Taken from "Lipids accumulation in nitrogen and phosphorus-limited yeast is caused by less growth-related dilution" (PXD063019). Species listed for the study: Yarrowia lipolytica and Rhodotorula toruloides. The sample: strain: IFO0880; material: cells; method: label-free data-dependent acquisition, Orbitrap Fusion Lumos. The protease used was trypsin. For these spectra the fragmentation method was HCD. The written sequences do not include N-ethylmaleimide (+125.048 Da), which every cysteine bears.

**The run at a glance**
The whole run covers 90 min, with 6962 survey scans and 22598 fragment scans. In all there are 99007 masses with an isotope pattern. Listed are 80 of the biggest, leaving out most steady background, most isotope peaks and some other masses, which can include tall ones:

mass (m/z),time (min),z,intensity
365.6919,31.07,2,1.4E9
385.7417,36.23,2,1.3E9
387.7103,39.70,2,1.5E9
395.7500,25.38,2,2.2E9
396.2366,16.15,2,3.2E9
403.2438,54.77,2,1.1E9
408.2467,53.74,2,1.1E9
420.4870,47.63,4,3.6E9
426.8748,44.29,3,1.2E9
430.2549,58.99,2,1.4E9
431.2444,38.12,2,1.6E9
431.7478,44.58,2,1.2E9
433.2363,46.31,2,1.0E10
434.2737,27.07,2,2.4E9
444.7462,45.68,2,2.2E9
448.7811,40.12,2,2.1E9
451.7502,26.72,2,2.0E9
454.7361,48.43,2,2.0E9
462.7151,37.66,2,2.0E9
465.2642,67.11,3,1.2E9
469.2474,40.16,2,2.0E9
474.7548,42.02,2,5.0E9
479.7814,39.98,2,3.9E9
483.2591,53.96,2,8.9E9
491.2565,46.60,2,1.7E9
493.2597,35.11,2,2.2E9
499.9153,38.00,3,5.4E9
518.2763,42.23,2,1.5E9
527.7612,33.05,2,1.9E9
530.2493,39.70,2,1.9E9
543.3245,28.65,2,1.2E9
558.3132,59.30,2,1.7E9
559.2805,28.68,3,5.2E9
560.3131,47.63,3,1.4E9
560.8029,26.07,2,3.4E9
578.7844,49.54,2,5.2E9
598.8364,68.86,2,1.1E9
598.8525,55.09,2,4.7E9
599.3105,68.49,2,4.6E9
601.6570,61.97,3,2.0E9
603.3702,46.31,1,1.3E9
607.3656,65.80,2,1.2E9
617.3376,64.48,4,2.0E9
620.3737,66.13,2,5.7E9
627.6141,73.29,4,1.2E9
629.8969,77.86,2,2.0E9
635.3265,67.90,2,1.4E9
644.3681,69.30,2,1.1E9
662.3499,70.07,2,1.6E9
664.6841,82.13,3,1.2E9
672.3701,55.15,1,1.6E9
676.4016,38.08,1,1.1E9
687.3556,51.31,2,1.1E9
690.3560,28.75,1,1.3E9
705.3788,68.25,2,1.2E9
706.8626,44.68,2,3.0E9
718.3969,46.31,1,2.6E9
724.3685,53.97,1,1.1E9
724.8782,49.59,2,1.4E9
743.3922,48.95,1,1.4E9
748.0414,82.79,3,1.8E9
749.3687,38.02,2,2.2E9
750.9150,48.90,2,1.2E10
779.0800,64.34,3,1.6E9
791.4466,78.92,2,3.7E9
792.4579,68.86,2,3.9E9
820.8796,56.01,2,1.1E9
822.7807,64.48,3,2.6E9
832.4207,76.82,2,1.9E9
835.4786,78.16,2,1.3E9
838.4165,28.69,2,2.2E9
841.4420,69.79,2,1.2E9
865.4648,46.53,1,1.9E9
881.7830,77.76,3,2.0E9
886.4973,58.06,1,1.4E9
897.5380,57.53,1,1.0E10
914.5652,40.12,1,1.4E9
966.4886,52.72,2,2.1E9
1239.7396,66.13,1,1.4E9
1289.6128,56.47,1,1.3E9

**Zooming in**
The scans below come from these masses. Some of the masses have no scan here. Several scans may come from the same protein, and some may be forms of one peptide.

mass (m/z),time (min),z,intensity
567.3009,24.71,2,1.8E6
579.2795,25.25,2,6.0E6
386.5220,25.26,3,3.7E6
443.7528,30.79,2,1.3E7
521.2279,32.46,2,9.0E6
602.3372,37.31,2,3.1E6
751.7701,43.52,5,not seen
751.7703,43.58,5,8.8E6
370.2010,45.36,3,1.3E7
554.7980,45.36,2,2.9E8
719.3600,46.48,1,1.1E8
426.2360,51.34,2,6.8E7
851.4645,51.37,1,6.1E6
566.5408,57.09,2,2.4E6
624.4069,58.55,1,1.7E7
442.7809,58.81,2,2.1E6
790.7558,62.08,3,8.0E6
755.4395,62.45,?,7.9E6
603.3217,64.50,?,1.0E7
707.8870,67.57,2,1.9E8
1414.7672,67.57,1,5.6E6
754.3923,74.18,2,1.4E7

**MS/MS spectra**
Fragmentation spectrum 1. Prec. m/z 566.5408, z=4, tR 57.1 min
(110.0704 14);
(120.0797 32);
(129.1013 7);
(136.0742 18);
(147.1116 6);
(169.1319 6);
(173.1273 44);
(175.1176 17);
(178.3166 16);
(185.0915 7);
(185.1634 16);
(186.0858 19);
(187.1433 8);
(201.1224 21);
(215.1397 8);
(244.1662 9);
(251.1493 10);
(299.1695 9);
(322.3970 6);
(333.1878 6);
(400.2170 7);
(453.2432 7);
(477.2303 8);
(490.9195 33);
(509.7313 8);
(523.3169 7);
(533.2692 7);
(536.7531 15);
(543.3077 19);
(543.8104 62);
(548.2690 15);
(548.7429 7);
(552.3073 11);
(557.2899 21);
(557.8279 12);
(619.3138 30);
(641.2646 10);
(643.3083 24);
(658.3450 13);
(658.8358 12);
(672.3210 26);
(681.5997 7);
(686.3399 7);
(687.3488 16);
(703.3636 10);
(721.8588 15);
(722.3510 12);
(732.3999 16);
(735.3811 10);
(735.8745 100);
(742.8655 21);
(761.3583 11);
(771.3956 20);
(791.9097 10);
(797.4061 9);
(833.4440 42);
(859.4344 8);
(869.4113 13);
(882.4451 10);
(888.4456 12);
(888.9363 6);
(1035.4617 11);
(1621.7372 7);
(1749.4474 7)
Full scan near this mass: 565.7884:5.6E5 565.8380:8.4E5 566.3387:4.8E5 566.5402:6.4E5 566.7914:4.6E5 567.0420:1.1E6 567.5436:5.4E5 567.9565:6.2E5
Peak annotations:
175.1176: y_1 +R
333.1878: y_3 +SA
658.3450: y_6 +PDL
882.4451: y_8 +SH
658.8358: y_12++
687.3488: y_13++ +G
735.8745: y_14++ +P
490.9195: y_14+++
771.3956: y_15++ +A
888.4456: y_17++ +SF
201.1224: b_2 +TV
557.2899: b_6-H2O
173.1273: a_2
110.0704: Imm-H
120.0797: Imm-F
Putative peptide: TVSSISFAPGPLSHSHPDLSAR, probability 90%
Protein: PB1 domain-containing protein (AAT19DRAFT_8772, A0A2T0AI84)

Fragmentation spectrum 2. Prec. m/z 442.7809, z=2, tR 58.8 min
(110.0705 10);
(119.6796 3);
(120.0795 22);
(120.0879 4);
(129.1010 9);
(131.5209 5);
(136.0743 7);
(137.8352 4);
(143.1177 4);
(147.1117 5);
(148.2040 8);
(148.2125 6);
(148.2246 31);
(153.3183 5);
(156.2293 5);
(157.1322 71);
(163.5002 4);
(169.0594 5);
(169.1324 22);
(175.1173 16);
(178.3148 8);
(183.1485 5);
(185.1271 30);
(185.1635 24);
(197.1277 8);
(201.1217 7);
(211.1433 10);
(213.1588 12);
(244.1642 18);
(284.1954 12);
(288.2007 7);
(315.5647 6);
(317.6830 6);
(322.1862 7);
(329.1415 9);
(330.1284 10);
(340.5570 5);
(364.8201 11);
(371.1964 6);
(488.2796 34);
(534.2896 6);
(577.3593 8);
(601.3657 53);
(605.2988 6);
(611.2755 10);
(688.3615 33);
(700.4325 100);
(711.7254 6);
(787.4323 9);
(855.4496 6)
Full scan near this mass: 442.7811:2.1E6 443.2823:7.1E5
Peak annotations:
175.1173: y_1 +R
288.2007: y_2 +L
488.2796: y_4 +EA
601.3657: y_5 +L
700.4325: y_6 +V
185.1271: b_2 +AI
284.1954: b_3 +V
157.1322: a_2
185.1635: internal-IV-CO
213.1588: internal-IV
Putative peptide: AIVLEALR, probability 95%
Protein: Uncharacterized protein (FGENESH: predicted gene_2.205, A0A0K3C9G5)

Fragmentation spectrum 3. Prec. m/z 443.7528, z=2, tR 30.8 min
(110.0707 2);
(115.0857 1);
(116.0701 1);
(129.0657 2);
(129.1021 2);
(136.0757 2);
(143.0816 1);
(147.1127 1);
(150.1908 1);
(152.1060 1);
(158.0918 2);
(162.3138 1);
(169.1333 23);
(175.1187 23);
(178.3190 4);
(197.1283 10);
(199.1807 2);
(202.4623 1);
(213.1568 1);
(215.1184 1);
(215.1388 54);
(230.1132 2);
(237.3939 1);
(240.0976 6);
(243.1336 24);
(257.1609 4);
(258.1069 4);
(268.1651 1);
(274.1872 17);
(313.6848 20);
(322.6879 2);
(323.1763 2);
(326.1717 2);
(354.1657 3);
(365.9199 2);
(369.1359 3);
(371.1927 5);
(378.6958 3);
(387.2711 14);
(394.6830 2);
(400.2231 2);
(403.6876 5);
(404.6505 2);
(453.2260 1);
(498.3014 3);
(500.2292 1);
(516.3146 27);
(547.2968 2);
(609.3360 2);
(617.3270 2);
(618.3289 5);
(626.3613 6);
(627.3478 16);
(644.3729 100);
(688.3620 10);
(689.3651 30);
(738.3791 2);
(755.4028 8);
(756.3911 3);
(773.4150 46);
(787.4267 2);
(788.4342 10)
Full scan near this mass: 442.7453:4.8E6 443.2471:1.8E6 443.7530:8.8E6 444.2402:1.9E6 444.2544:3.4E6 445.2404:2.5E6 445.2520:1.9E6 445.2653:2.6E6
Peak annotations:
175.1187: y_1 +R
274.1872: y_2 +V
387.2711: y_3 +I
516.3146: y_4 +E
644.3729: y_5 +Q
322.6879: y_5++
773.4150: y_6 +E
243.1336: b_2 +LE
371.1927: b_3 +Q
158.0918: y_1-NH3
257.1609: y_2-NH3
498.3014: y_4-H2O
626.3613: y_5-H2O
627.3478: y_5-NH3
313.6848: y_5-H2O++
755.4028: y_6-H2O
756.3911: y_6-NH3
378.6958: y_6-NH3++
354.1657: b_3-NH3
215.1388: a_2
230.1132: internal-EQ-CO
240.0976: internal-EQ-H2O
258.1069: internal-EQ
Putative peptide: LEQEIVR, probability 75%; else LEQELVR, probability 20%
Leucine and isoleucine cannot be told apart here.
Protein: Uncharacterized protein (AAT19DRAFT_13996, A0A2T0AAD6)

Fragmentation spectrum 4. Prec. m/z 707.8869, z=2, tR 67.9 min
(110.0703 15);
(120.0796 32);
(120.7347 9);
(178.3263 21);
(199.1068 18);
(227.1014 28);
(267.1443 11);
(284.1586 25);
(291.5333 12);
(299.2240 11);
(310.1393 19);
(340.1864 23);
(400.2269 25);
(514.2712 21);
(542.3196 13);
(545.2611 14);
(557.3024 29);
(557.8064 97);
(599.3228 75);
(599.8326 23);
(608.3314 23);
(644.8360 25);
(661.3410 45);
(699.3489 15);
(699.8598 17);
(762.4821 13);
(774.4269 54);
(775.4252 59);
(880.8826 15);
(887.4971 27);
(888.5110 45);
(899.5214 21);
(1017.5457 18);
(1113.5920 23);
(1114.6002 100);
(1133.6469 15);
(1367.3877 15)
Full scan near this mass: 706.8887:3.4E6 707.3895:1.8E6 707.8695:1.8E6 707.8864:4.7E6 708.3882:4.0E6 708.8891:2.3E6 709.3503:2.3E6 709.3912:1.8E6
Peak annotations:
400.2269: y_3 +PQR
514.2712: y_4 +N
661.3410: y_5 +F
774.4269: y_6 +I
887.4971: y_7 +I
1113.5920: y_9 +PE
557.3024: y_9++
599.3228: y_10-NH3++
284.1586: b_3-H2O
340.1864: internal-PEI
120.0796: Imm-F
Putative peptide: LSTPEIIFNPQR, probability 99%
Protein: Actin-related protein Arp4p (FGENESH: predicted gene_12.197, A0A0K3CSL1)

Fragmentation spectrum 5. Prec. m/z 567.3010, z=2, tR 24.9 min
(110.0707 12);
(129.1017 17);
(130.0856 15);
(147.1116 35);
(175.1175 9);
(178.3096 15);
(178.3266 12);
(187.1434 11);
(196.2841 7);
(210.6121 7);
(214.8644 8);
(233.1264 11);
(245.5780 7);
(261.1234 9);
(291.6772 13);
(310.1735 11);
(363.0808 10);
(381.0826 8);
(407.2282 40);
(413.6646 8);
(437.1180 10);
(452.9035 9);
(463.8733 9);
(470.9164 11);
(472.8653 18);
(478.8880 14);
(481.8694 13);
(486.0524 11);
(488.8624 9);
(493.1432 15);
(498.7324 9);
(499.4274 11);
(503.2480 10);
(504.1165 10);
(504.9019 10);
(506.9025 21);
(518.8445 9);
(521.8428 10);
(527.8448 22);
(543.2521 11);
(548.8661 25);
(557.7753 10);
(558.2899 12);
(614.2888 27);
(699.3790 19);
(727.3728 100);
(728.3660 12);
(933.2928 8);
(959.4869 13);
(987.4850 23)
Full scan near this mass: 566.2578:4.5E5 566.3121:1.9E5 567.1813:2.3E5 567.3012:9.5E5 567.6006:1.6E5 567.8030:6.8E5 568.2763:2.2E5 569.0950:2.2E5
Peak annotations:
147.1116: y_1 +K
310.1735: y_2 +Y
407.2282: y_3 +P
543.2521: b_4
614.2888: b_5 +A
727.3728: b_6 +L
987.4850: b_8 +PY
129.1017: y_1-H2O
130.0856: y_1-NH3
959.4869: y_8-H2O
699.3790: a_6
558.2899: precursor-H2O++
Putative peptide: REQEALPYK, probability 98%
Protein: Nuclear movement protein nudC (FGENESH: predicted gene_2.716, A0A0K3CER4)

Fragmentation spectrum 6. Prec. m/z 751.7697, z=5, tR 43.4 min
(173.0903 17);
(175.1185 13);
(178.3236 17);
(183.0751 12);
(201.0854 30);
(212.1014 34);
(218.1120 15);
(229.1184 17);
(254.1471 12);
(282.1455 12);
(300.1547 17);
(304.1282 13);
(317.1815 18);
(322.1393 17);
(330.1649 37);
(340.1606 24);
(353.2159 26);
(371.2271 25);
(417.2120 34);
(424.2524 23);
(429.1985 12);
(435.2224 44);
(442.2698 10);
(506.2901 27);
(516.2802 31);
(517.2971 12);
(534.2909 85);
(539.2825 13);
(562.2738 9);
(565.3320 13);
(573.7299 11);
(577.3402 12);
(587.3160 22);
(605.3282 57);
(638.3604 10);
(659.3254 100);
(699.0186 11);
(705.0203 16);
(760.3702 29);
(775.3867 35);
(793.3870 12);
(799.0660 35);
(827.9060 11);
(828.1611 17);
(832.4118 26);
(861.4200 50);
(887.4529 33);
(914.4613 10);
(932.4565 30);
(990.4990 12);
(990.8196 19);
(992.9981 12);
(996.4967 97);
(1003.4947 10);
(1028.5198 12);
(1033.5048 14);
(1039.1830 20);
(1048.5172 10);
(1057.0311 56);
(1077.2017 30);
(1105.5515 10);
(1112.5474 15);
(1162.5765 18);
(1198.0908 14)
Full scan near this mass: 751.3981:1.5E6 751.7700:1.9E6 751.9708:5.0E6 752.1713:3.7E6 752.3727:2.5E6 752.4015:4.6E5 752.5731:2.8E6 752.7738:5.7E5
Peak annotations:
175.1185: y_1 +R
562.2738: y_4 +SYH
659.3254: y_5 +P
330.1649: y_5++
760.3702: y_6 +T
861.4200: y_7 +T
932.4565: y_8 +A
1003.4947: y_9 +A
996.4967: y_27+++
1039.1830: y_28+++ +Q
1077.2017: y_29+++ +N
201.0854: b_2 +EA
300.1547: b_3 +V
429.1985: b_4 +E
183.0751: b_2-H2O
282.1455: b_3-H2O
173.0903: a_2
340.1606: internal-PNQ
Putative peptide: EAVEPNQPANAQLREDRLPNPSNPNAATTPSYHR, probability 90%
Protein: Actin-related protein Arp4p (FGENESH: predicted gene_12.197, A0A0K3CSL1)

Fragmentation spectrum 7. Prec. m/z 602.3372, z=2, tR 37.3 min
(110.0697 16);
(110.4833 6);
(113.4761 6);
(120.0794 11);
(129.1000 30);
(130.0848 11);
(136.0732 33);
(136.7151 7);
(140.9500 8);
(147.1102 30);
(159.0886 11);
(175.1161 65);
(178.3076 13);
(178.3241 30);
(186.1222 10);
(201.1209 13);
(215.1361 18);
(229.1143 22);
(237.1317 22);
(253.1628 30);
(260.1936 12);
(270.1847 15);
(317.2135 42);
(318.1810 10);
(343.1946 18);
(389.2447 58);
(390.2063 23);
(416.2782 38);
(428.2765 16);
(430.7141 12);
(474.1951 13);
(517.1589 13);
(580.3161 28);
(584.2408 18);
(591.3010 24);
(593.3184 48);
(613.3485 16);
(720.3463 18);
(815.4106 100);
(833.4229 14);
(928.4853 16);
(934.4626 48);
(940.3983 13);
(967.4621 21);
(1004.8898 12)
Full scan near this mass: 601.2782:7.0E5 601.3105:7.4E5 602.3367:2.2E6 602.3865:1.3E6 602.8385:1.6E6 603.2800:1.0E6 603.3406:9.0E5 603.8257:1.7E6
Peak annotations:
175.1161: y_1 +R
389.2447: y_3 +LT
591.3010: y_5 +SD
720.3463: y_6 +E
833.4229: y_7 +L
934.4626: y_8 +T
270.1847: b_2 +LR
815.4106: b_7
253.1628: b_2-NH3
593.3184: precursor-H2O++
Putative peptide: LRTLESDLTR, probability 95%
Protein: Uncharacterized protein (AAT19DRAFT_13996, A0A2T0AAD6)

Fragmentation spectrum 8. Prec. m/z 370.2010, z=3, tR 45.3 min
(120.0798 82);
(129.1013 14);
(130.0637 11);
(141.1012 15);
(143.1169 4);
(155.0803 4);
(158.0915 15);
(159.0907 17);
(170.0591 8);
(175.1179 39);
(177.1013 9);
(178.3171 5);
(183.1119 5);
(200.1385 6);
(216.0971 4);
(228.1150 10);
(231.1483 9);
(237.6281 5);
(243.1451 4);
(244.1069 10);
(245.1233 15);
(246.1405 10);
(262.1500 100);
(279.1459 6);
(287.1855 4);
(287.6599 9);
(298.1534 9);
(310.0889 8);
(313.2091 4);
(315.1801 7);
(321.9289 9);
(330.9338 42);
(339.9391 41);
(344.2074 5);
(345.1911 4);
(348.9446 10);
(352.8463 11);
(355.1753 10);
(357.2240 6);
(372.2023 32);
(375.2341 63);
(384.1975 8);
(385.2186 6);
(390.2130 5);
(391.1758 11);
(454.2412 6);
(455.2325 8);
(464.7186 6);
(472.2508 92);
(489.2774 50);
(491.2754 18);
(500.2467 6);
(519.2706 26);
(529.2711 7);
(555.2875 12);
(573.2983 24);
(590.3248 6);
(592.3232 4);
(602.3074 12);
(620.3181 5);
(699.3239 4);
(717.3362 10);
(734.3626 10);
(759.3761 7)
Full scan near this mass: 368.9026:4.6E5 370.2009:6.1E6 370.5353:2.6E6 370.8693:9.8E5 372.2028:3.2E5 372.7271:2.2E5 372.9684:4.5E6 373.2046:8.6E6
Peak annotations:
175.1179: y_1 +R
262.1500: y_2 +S
375.2341: y_3 +L
489.2774: y_4 +N
590.3248: y_5 +T
315.1801: b_2 +KW
158.0915: b_2++
372.2023: b_3 +G
519.2706: b_4 +F
620.3181: b_5 +T
734.3626: b_6 +N
245.1233: y_2-NH3
357.2240: y_3-H2O
472.2508: y_4-NH3
573.2983: y_5-NH3
298.1534: b_2-NH3
355.1753: b_3-NH3
602.3074: b_5-H2O
717.3362: b_6-NH3
287.1855: a_2
344.2074: a_3
491.2754: a_4
592.3232: a_5
216.0971: internal-TN
244.1069: internal-WG
391.1758: internal-WGF
120.0798: Imm-F
159.0907: Imm-W
Putative peptide: KWGFTNLSR, probability 99%
Protein: Uncharacterized protein (FGENESH: predicted gene_2.205, A0A0K3C9G5)

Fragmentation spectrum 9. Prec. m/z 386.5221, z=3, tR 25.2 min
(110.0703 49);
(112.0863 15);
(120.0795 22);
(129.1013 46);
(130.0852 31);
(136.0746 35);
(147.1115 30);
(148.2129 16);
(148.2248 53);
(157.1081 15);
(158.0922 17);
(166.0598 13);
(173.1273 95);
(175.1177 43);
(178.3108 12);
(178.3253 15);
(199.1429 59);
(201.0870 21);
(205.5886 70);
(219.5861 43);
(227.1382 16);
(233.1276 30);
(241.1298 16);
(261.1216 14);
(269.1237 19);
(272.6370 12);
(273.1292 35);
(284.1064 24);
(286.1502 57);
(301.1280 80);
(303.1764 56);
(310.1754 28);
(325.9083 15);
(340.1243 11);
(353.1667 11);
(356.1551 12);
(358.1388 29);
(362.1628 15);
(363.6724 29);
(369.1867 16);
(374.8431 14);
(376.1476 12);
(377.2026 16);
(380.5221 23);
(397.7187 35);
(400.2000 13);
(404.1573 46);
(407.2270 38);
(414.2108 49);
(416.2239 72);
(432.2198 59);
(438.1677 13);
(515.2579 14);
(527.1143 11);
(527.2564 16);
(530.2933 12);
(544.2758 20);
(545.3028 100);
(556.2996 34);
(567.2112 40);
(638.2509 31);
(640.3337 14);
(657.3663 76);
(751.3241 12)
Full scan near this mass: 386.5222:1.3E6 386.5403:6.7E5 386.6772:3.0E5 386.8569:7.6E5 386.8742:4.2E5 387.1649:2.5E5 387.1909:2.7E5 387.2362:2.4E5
Against scan 5, the neutral mass is about 23.96 Da heavier. The peaks in common include scan 5's y_1, y_2 and y_3. Shifted by that mass: scan 5's b_4 to 567.2112, b_5 to 638.2509, b_6 to 751.3241.
Peak annotations:
147.1115: y_1 +K
310.1754: y_2 +Y
407.2270: y_3 +P
286.1502: b_2 +RE
414.2108: b_3 +Q
567.2112: b_4 +E(al)
284.1064: b_4++
638.2509: b_5 +A
751.3241: b_6 +L
129.1013: y_1-H2O
130.0852: y_1-NH3
363.6724: y_6-H2O++
269.1237: b_2-NH3
380.5221: precursor-H2O+++
112.0863: Imm-R-NH3
136.0746: Imm-Y
Putative peptide: REQEALPYK + an aluminium ion in place of three protons (+23.958 Da) (site open), probability 90%
Protein: Nuclear movement protein nudC (FGENESH: predicted gene_2.716, A0A0K3CER4)

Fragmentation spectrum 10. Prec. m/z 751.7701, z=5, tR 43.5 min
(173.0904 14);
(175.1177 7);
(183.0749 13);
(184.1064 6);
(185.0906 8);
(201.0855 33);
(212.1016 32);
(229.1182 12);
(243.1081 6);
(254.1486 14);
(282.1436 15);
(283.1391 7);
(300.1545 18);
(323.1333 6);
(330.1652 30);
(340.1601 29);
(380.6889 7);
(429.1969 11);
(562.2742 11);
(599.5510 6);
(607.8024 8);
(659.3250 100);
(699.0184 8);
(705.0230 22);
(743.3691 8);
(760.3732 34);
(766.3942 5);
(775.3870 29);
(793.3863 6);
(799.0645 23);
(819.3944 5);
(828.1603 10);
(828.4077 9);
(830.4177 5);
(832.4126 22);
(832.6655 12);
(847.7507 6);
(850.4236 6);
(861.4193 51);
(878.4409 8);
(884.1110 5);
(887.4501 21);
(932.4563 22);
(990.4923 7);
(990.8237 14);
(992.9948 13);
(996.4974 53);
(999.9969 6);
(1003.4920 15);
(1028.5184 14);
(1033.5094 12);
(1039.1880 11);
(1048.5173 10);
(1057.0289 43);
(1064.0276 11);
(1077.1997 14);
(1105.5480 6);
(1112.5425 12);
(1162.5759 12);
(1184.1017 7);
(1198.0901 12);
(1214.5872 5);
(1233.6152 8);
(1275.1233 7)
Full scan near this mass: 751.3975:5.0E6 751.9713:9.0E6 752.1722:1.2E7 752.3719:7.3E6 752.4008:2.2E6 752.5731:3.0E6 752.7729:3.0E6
Same precursor as scan 6 and at about the same time. Shared peaks include scan 6's y_5++, y_6, y_7, y_8, y_9, y_27+++, y_28+++ and y_29+++.
Peak annotations:
175.1177: y_1 +R
562.2742: y_4 +SYH
659.3250: y_5 +P
330.1652: y_5++
760.3732: y_6 +T
380.6889: y_6++
861.4193: y_7 +T
932.4563: y_8 +A
1003.4920: y_9 +A
1214.5872: y_11 +PN
607.8024: y_11++
996.4974: y_27+++
1039.1880: y_28+++ +Q
1077.1997: y_29+++ +N
201.0855: b_2 +EA
300.1545: b_3 +V
429.1969: b_4 +E
847.7507: b_23+++
183.0749: b_2-H2O
282.1436: b_3-H2O
173.0904: a_2
184.1064: internal-PN-CO
185.0906: internal-PS
212.1016: internal-PN
229.1182: internal-VE
243.1081: internal-NQ
283.1391: internal-PAN
340.1601: internal-PNQ
Putative peptide: EAVEPNQPANAQLREDRLPNPSNPNAATTPSYHR, probability 90%
Protein: Actin-related protein Arp4p (FGENESH: predicted gene_12.197, A0A0K3CSL1)

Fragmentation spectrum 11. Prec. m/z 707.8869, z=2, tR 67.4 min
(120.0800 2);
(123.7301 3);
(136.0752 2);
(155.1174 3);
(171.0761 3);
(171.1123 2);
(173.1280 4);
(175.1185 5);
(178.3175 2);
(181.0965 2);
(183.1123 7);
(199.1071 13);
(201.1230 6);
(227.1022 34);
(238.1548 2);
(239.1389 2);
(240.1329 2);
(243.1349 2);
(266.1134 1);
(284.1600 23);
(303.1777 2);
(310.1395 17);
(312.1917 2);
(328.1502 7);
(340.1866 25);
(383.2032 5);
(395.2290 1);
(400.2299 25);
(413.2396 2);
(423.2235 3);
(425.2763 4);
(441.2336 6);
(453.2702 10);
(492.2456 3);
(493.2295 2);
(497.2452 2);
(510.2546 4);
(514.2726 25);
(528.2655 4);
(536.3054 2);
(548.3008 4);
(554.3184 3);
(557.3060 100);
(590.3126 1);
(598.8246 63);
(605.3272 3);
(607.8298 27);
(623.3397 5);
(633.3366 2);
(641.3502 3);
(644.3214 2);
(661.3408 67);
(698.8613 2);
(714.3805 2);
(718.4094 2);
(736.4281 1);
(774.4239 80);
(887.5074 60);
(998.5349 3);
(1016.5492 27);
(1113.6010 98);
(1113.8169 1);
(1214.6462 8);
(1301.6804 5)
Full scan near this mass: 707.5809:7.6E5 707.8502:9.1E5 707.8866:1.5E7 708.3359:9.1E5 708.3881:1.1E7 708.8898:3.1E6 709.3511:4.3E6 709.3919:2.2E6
The same precursor as scan 4 and at about the same time. The peaks in common include scan 4's y_3, y_4, y_5, y_6, y_7, y_9 and y_9++.
Peak annotations:
175.1185: y_1 +R
303.1777: y_2 +Q
400.2299: y_3 +P
514.2726: y_4 +N
661.3408: y_5 +F
774.4239: y_6 +I
887.5074: y_7 +I
1016.5492: y_8 +E
1113.6010: y_9 +P
557.3060: y_9++
1214.6462: y_10 +T
607.8298: y_10++
1301.6804: y_11 +S
201.1230: b_2 +LS
528.2655: b_5 +TPE
641.3502: b_6 +I
383.2032: y_3-NH3
497.2452: y_4-NH3
548.3008: y_9-H2O++
598.8246: y_10-H2O++
183.1123: b_2-H2O
284.1600: b_3-H2O
510.2546: b_5-H2O
623.3397: b_6-H2O
736.4281: b_7-H2O
173.1280: a_2
171.1123: internal-TP-CO
181.0965: internal-TP-H2O
199.1071: internal-TP
227.1022: internal-PE
243.1349: internal-EI
310.1395: internal-TPE-H2O
328.1502: internal-TPE
340.1866: internal-PEI
441.2336: internal-TPEI
453.2702: internal-PEII
714.3805: internal-PEIIFN
120.0800: Imm-F
Putative peptide: LSTPEIIFNPQR, probability 99%
Protein: Actin-related protein Arp4p (FGENESH: predicted gene_12.197, A0A0K3CSL1)

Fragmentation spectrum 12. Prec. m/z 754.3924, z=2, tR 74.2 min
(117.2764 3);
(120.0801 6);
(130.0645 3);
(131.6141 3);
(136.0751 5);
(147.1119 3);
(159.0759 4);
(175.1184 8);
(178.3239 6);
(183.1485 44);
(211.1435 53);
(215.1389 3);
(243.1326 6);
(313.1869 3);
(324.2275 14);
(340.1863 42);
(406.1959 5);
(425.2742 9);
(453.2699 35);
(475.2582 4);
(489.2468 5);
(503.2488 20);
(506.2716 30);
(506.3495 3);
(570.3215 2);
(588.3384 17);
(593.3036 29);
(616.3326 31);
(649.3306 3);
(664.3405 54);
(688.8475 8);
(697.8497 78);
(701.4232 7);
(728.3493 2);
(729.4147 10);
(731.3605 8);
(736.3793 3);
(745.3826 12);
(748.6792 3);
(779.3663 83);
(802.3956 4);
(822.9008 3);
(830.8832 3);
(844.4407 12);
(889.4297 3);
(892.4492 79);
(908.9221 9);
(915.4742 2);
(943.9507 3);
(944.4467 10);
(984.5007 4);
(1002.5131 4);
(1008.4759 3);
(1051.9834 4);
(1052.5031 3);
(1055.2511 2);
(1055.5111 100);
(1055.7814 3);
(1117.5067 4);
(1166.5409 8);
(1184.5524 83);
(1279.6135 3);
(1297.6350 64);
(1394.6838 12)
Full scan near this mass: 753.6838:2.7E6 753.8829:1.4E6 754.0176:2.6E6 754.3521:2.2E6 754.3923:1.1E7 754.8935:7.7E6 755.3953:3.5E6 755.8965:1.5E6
Peak annotations:
175.1184: y_1 +R
506.2716: y_4 +PSF
593.3036: y_5 +S
664.3405: y_6 +A
779.3663: y_7 +D
892.4492: y_8 +L
1055.5111: y_9 +Y
1184.5524: y_10 +E
1297.6350: y_11 +L
1394.6838: y_12 +P
697.8497: y_12++
211.1435: b_2 +LP
324.2275: b_3 +L
453.2699: b_4 +E
616.3326: b_5 +Y
729.4147: b_6 +L
844.4407: b_7 +D
915.4742: b_8 +A
1002.5131: b_9 +S
489.2468: y_4-NH3
1166.5409: y_10-H2O
688.8475: y_12-H2O++
984.5007: b_9-H2O
183.1485: a_2
425.2742: a_4
588.3384: a_5
701.4232: a_6
745.3826: precursor-H2O++
159.0759: internal-AS
215.1389: internal-LE-CO
243.1326: internal-LE
340.1863: internal-PLE
406.1959: internal-LEY
503.2488: internal-PLEY
731.3605: internal-PLEYLD
120.0801: Imm-F
136.0751: Imm-Y
Putative peptide: LPLEYLDASPSFR, probability 99%
Protein: GPI ethanolamine phosphate transferase 1 (FGENESH: predicted gene_9.457, A0A0K3CLC2)

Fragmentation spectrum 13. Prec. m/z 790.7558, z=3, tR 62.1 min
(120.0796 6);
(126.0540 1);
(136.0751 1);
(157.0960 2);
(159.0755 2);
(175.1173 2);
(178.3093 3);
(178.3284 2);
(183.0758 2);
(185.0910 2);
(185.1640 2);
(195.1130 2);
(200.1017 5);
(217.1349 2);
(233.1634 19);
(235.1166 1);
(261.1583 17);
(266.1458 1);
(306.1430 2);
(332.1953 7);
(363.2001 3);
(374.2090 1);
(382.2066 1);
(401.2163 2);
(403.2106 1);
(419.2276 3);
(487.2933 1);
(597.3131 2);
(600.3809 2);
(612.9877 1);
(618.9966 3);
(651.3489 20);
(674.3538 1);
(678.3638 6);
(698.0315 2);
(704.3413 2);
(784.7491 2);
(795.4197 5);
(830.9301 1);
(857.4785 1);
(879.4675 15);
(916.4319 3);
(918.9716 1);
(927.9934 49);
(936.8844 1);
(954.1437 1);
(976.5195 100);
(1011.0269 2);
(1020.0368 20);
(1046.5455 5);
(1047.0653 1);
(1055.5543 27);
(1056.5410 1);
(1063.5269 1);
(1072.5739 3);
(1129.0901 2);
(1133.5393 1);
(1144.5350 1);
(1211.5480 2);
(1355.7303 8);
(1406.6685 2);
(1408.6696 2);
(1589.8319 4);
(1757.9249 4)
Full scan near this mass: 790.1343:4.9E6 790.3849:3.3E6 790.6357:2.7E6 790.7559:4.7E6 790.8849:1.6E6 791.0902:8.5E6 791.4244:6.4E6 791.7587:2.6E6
Peak annotations:
175.1173: y_1 +R
487.2933: y_4 +QAL
600.3809: y_5 +L
857.4785: y_7 +QE
1072.5739: y_9 +SQ
1355.7303: y_12 +PSV
678.3638: y_12++
1589.8319: y_14 +PH
795.4197: y_14++
830.9301: y_15++ +A
1757.9249: y_16 +P
879.4675: y_16++
927.9934: y_17++ +P
976.5195: y_18++ +P
1020.0368: y_19++ +S
1055.5543: y_20++ +A
1129.0901: y_21++ +F
261.1583: b_2 +LF
332.1953: b_3 +A
419.2276: b_4 +S
1011.0269: y_19-H2O++
1046.5455: y_20-H2O++
401.2163: b_4-H2O
233.1634: a_2
784.7491: precursor-H2O+++
157.0960: internal-SP-CO
159.0755: internal-AS
185.0910: internal-SP
195.1130: internal-PP
200.1017: internal-QA
235.1166: internal-PH
306.1430: internal-FAS
363.2001: internal-PPPA
403.2106: internal-PAPH
597.3131: internal-PPPAPH
120.0796: Imm-F
Putative peptide: LFASPPPAPHPSVSQQELQALR, probability 99%
Protein: Uncharacterized protein (AAT19DRAFT_13996, A0A2T0AAD6)

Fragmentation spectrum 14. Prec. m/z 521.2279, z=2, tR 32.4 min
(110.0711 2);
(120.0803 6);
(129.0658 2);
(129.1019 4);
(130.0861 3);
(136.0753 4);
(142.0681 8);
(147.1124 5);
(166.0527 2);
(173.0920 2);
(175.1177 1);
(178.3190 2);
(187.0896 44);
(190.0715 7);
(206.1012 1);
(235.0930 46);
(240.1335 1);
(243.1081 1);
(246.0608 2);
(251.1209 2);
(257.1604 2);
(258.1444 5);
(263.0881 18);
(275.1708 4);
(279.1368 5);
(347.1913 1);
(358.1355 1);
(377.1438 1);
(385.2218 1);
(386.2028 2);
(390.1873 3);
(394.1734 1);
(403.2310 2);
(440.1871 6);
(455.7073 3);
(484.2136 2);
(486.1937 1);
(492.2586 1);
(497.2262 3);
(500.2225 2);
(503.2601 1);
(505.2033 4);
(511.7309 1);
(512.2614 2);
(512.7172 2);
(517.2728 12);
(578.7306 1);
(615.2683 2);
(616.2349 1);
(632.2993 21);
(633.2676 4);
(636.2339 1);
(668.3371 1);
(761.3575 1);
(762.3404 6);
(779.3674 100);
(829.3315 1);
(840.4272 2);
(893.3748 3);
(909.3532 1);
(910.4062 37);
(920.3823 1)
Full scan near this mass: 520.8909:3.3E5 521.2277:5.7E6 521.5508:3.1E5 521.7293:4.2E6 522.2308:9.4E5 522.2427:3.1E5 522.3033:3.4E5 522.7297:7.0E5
Peak annotations:
147.1124: y_1 +K
275.1708: y_2 +Q
403.2310: y_3 +Q
517.2728: y_4 +N
632.2993: y_5 +D
779.3674: y_6 +F
390.1873: y_6++
910.4062: y_7 +M
455.7073: y_7++
263.0881: b_2 +MM
129.1019: y_1-H2O
130.0861: y_1-NH3
257.1604: y_2-H2O
258.1444: y_2-NH3
385.2218: y_3-H2O
386.2028: y_3-NH3
615.2683: y_5-NH3
761.3575: y_6-H2O
762.3404: y_6-NH3
893.3748: y_7-NH3
235.0930: a_2
512.7172: precursor-NH3++
243.1081: internal-NQ
358.1355: internal-DNQ
377.1438: internal-FDN
486.1937: internal-DNQQ
505.2033: internal-FDNQ
120.0803: Imm-F
Putative peptide: MMFDNQQK, probability 99%
Protein: Nuclear movement protein nudC (FGENESH: predicted gene_2.716, A0A0K3CER4)

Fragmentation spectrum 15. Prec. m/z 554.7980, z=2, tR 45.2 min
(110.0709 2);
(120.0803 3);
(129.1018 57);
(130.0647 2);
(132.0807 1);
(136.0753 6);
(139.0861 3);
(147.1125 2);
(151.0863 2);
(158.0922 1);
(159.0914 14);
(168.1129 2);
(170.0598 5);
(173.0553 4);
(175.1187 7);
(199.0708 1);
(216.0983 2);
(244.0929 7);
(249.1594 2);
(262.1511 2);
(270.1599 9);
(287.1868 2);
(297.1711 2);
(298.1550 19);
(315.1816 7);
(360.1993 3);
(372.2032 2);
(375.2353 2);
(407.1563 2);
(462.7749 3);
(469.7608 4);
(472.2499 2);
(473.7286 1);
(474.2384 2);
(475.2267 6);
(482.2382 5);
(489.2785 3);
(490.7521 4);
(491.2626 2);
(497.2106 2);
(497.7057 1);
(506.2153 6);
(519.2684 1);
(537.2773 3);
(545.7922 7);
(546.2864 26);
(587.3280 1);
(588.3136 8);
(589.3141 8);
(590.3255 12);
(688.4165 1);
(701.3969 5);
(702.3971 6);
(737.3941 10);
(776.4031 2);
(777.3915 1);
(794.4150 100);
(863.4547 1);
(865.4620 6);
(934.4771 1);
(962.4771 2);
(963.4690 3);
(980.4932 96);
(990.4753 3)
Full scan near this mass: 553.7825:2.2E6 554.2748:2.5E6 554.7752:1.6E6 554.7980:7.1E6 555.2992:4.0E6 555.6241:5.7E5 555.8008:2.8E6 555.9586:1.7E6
Same neutral mass as scan 8, at another charge and at about the same time. The peaks in common include scan 8's b_2, b_3, b_4, y_1, y_2, y_3, y_4 and y_5.
Peak annotations:
175.1187: y_1 +R
262.1511: y_2 +S
375.2353: y_3 +L
489.2785: y_4 +N
590.3255: y_5 +T
737.3941: y_6 +F
794.4150: y_7 +G
980.4932: y_8 +W
490.7521: y_8++
315.1816: b_2 +KW
372.2032: b_3 +G
519.2684: b_4 +F
934.4771: b_8
158.0922: y_1-NH3
472.2499: y_4-NH3
360.1993: y_6-H2O++
776.4031: y_7-H2O
777.3915: y_7-NH3
962.4771: y_8-H2O
963.4690: y_8-NH3
482.2382: y_8-NH3++
297.1711: b_2-H2O
298.1550: b_2-NH3
287.1868: a_2
545.7922: precursor-H2O++
546.2864: precursor-NH3++
216.0983: internal-TN
120.0803: Imm-F
159.0914: Imm-W
Putative peptide: KWGFTNLSR, probability 99%
Protein: Uncharacterized protein (FGENESH: predicted gene_2.205, A0A0K3C9G5)
Looks chimeric with: DGAYLLNNAR (2+), giving b_2 173.0553, b_3 244.0929, b_4 407.1563, y_4 474.2384, y_5 587.3280

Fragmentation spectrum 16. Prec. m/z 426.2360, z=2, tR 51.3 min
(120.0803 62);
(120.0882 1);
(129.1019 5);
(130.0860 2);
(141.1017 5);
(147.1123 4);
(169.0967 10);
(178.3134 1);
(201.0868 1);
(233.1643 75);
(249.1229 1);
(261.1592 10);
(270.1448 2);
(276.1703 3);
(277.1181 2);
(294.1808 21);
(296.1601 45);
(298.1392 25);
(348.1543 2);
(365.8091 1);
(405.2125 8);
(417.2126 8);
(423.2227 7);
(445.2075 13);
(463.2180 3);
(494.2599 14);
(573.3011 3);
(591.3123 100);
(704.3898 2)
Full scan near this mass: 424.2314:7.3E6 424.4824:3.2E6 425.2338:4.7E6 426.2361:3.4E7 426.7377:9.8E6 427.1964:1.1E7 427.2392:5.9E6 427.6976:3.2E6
Peak annotations:
147.1123: y_1 +K
294.1808: y_2 +F
423.2227: y_3 +E
494.2599: y_4 +A
591.3123: y_5 +P
296.1601: y_5++
704.3898: y_6 +L
261.1592: b_2 +FL
129.1019: y_1-H2O
130.0860: y_1-NH3
276.1703: y_2-H2O
405.2125: y_3-H2O
573.3011: y_5-H2O
233.1643: a_2
141.1017: internal-PA-CO
169.0967: internal-PA
201.0868: internal-AE
249.1229: internal-EF-CO
277.1181: internal-EF
298.1392: internal-PAE
348.1543: internal-AEF
445.2075: internal-PAEF
120.0803: Imm-F
Putative peptide: FLPAEFK, probability 98%
Protein: Actin-related protein Arp4p (FGENESH: predicted gene_12.197, A0A0K3CSL1)

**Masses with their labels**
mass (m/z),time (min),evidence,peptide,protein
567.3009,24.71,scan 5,REQEALPYK,Nuclear movement protein nudC (A0A0K3CER4)
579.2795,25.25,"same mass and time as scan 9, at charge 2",REQEALPYK + an aluminium ion in place of three protons (+23.958 Da) (site open),Nuclear movement protein nudC (A0A0K3CER4)
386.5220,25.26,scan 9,REQEALPYK with an aluminium ion in place of three protons (+23.958 Da); the site is not settled,Nuclear movement protein nudC (A0A0K3CER4)
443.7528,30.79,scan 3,LEQEIVR (I or L uncertain),Uncharacterized protein (A0A2T0AAD6)
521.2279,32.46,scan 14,MMFDNQQK,Nuclear movement protein nudC (A0A0K3CER4)
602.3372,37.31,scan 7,LRTLESDLTR,Uncharacterized protein (A0A2T0AAD6)
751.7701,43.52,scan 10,EAVEPNQPANAQLREDRLPNPSNPNAATTPSYHR,Actin-related protein Arp4p (A0A0K3CSL1)
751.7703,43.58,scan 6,EAVEPNQPANAQLREDRLPNPSNPNAATTPSYHR,Actin-related protein Arp4p (A0A0K3CSL1)
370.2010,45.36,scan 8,KWGFTNLSR,Uncharacterized protein (A0A0K3C9G5)
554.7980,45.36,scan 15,KWGFTNLSR,Uncharacterized protein (A0A0K3C9G5)
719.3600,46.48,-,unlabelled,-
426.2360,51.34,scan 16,FLPAEFK,Actin-related protein Arp4p (A0A0K3CSL1)
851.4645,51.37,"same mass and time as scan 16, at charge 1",FLPAEFK,Actin-related protein Arp4p (A0A0K3CSL1)
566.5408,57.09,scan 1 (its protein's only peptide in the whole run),TVSSISFAPGPLSHSHPDLSAR,PB1 domain-containing protein (A0A2T0AI84) (rests on one peptide)
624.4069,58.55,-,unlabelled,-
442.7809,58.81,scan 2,AIVLEALR,Uncharacterized protein (A0A0K3C9G5)
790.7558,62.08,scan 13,LFASPPPAPHPSVSQQELQALR,Uncharacterized protein (A0A2T0AAD6)
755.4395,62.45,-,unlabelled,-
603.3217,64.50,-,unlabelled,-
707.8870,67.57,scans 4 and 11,LSTPEIIFNPQR,Actin-related protein Arp4p (A0A0K3CSL1)
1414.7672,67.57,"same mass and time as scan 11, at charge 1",LSTPEIIFNPQR,Actin-related protein Arp4p (A0A0K3CSL1)
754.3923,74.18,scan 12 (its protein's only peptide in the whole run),LPLEYLDASPSFR,GPI ethanolamine phosphate transferase 1 (A0A0K3CLC2) (rests on one peptide)

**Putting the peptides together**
- Scans 2, 8 and 15: 2 peptides of Uncharacterized protein (FGENESH: predicted gene_2.205, A0A0K3C9G5). These scans cover residues 149-156 and 173-181 of its 219 residues.
- Scans 3, 7 and 13: 3 peptides of Uncharacterized protein (AAT19DRAFT_13996, A0A2T0AAD6). These scans cover residues 241-262, 498-507 and 1479-1485 of its 1822 residues.
- Scans 4, 6, 10, 11 and 16: 3 peptides of Actin-related protein Arp4p (FGENESH: predicted gene_12.197, A0A0K3CSL1). These scans cover residues 215-248 and 298-316 of its 948 residues.
- Scans 5, 9 and 14: 2 peptides of Nuclear movement protein nudC (FGENESH: predicted gene_2.716, A0A0K3CER4). These scans cover residues 32-40 and 155-162 of its 196 residues.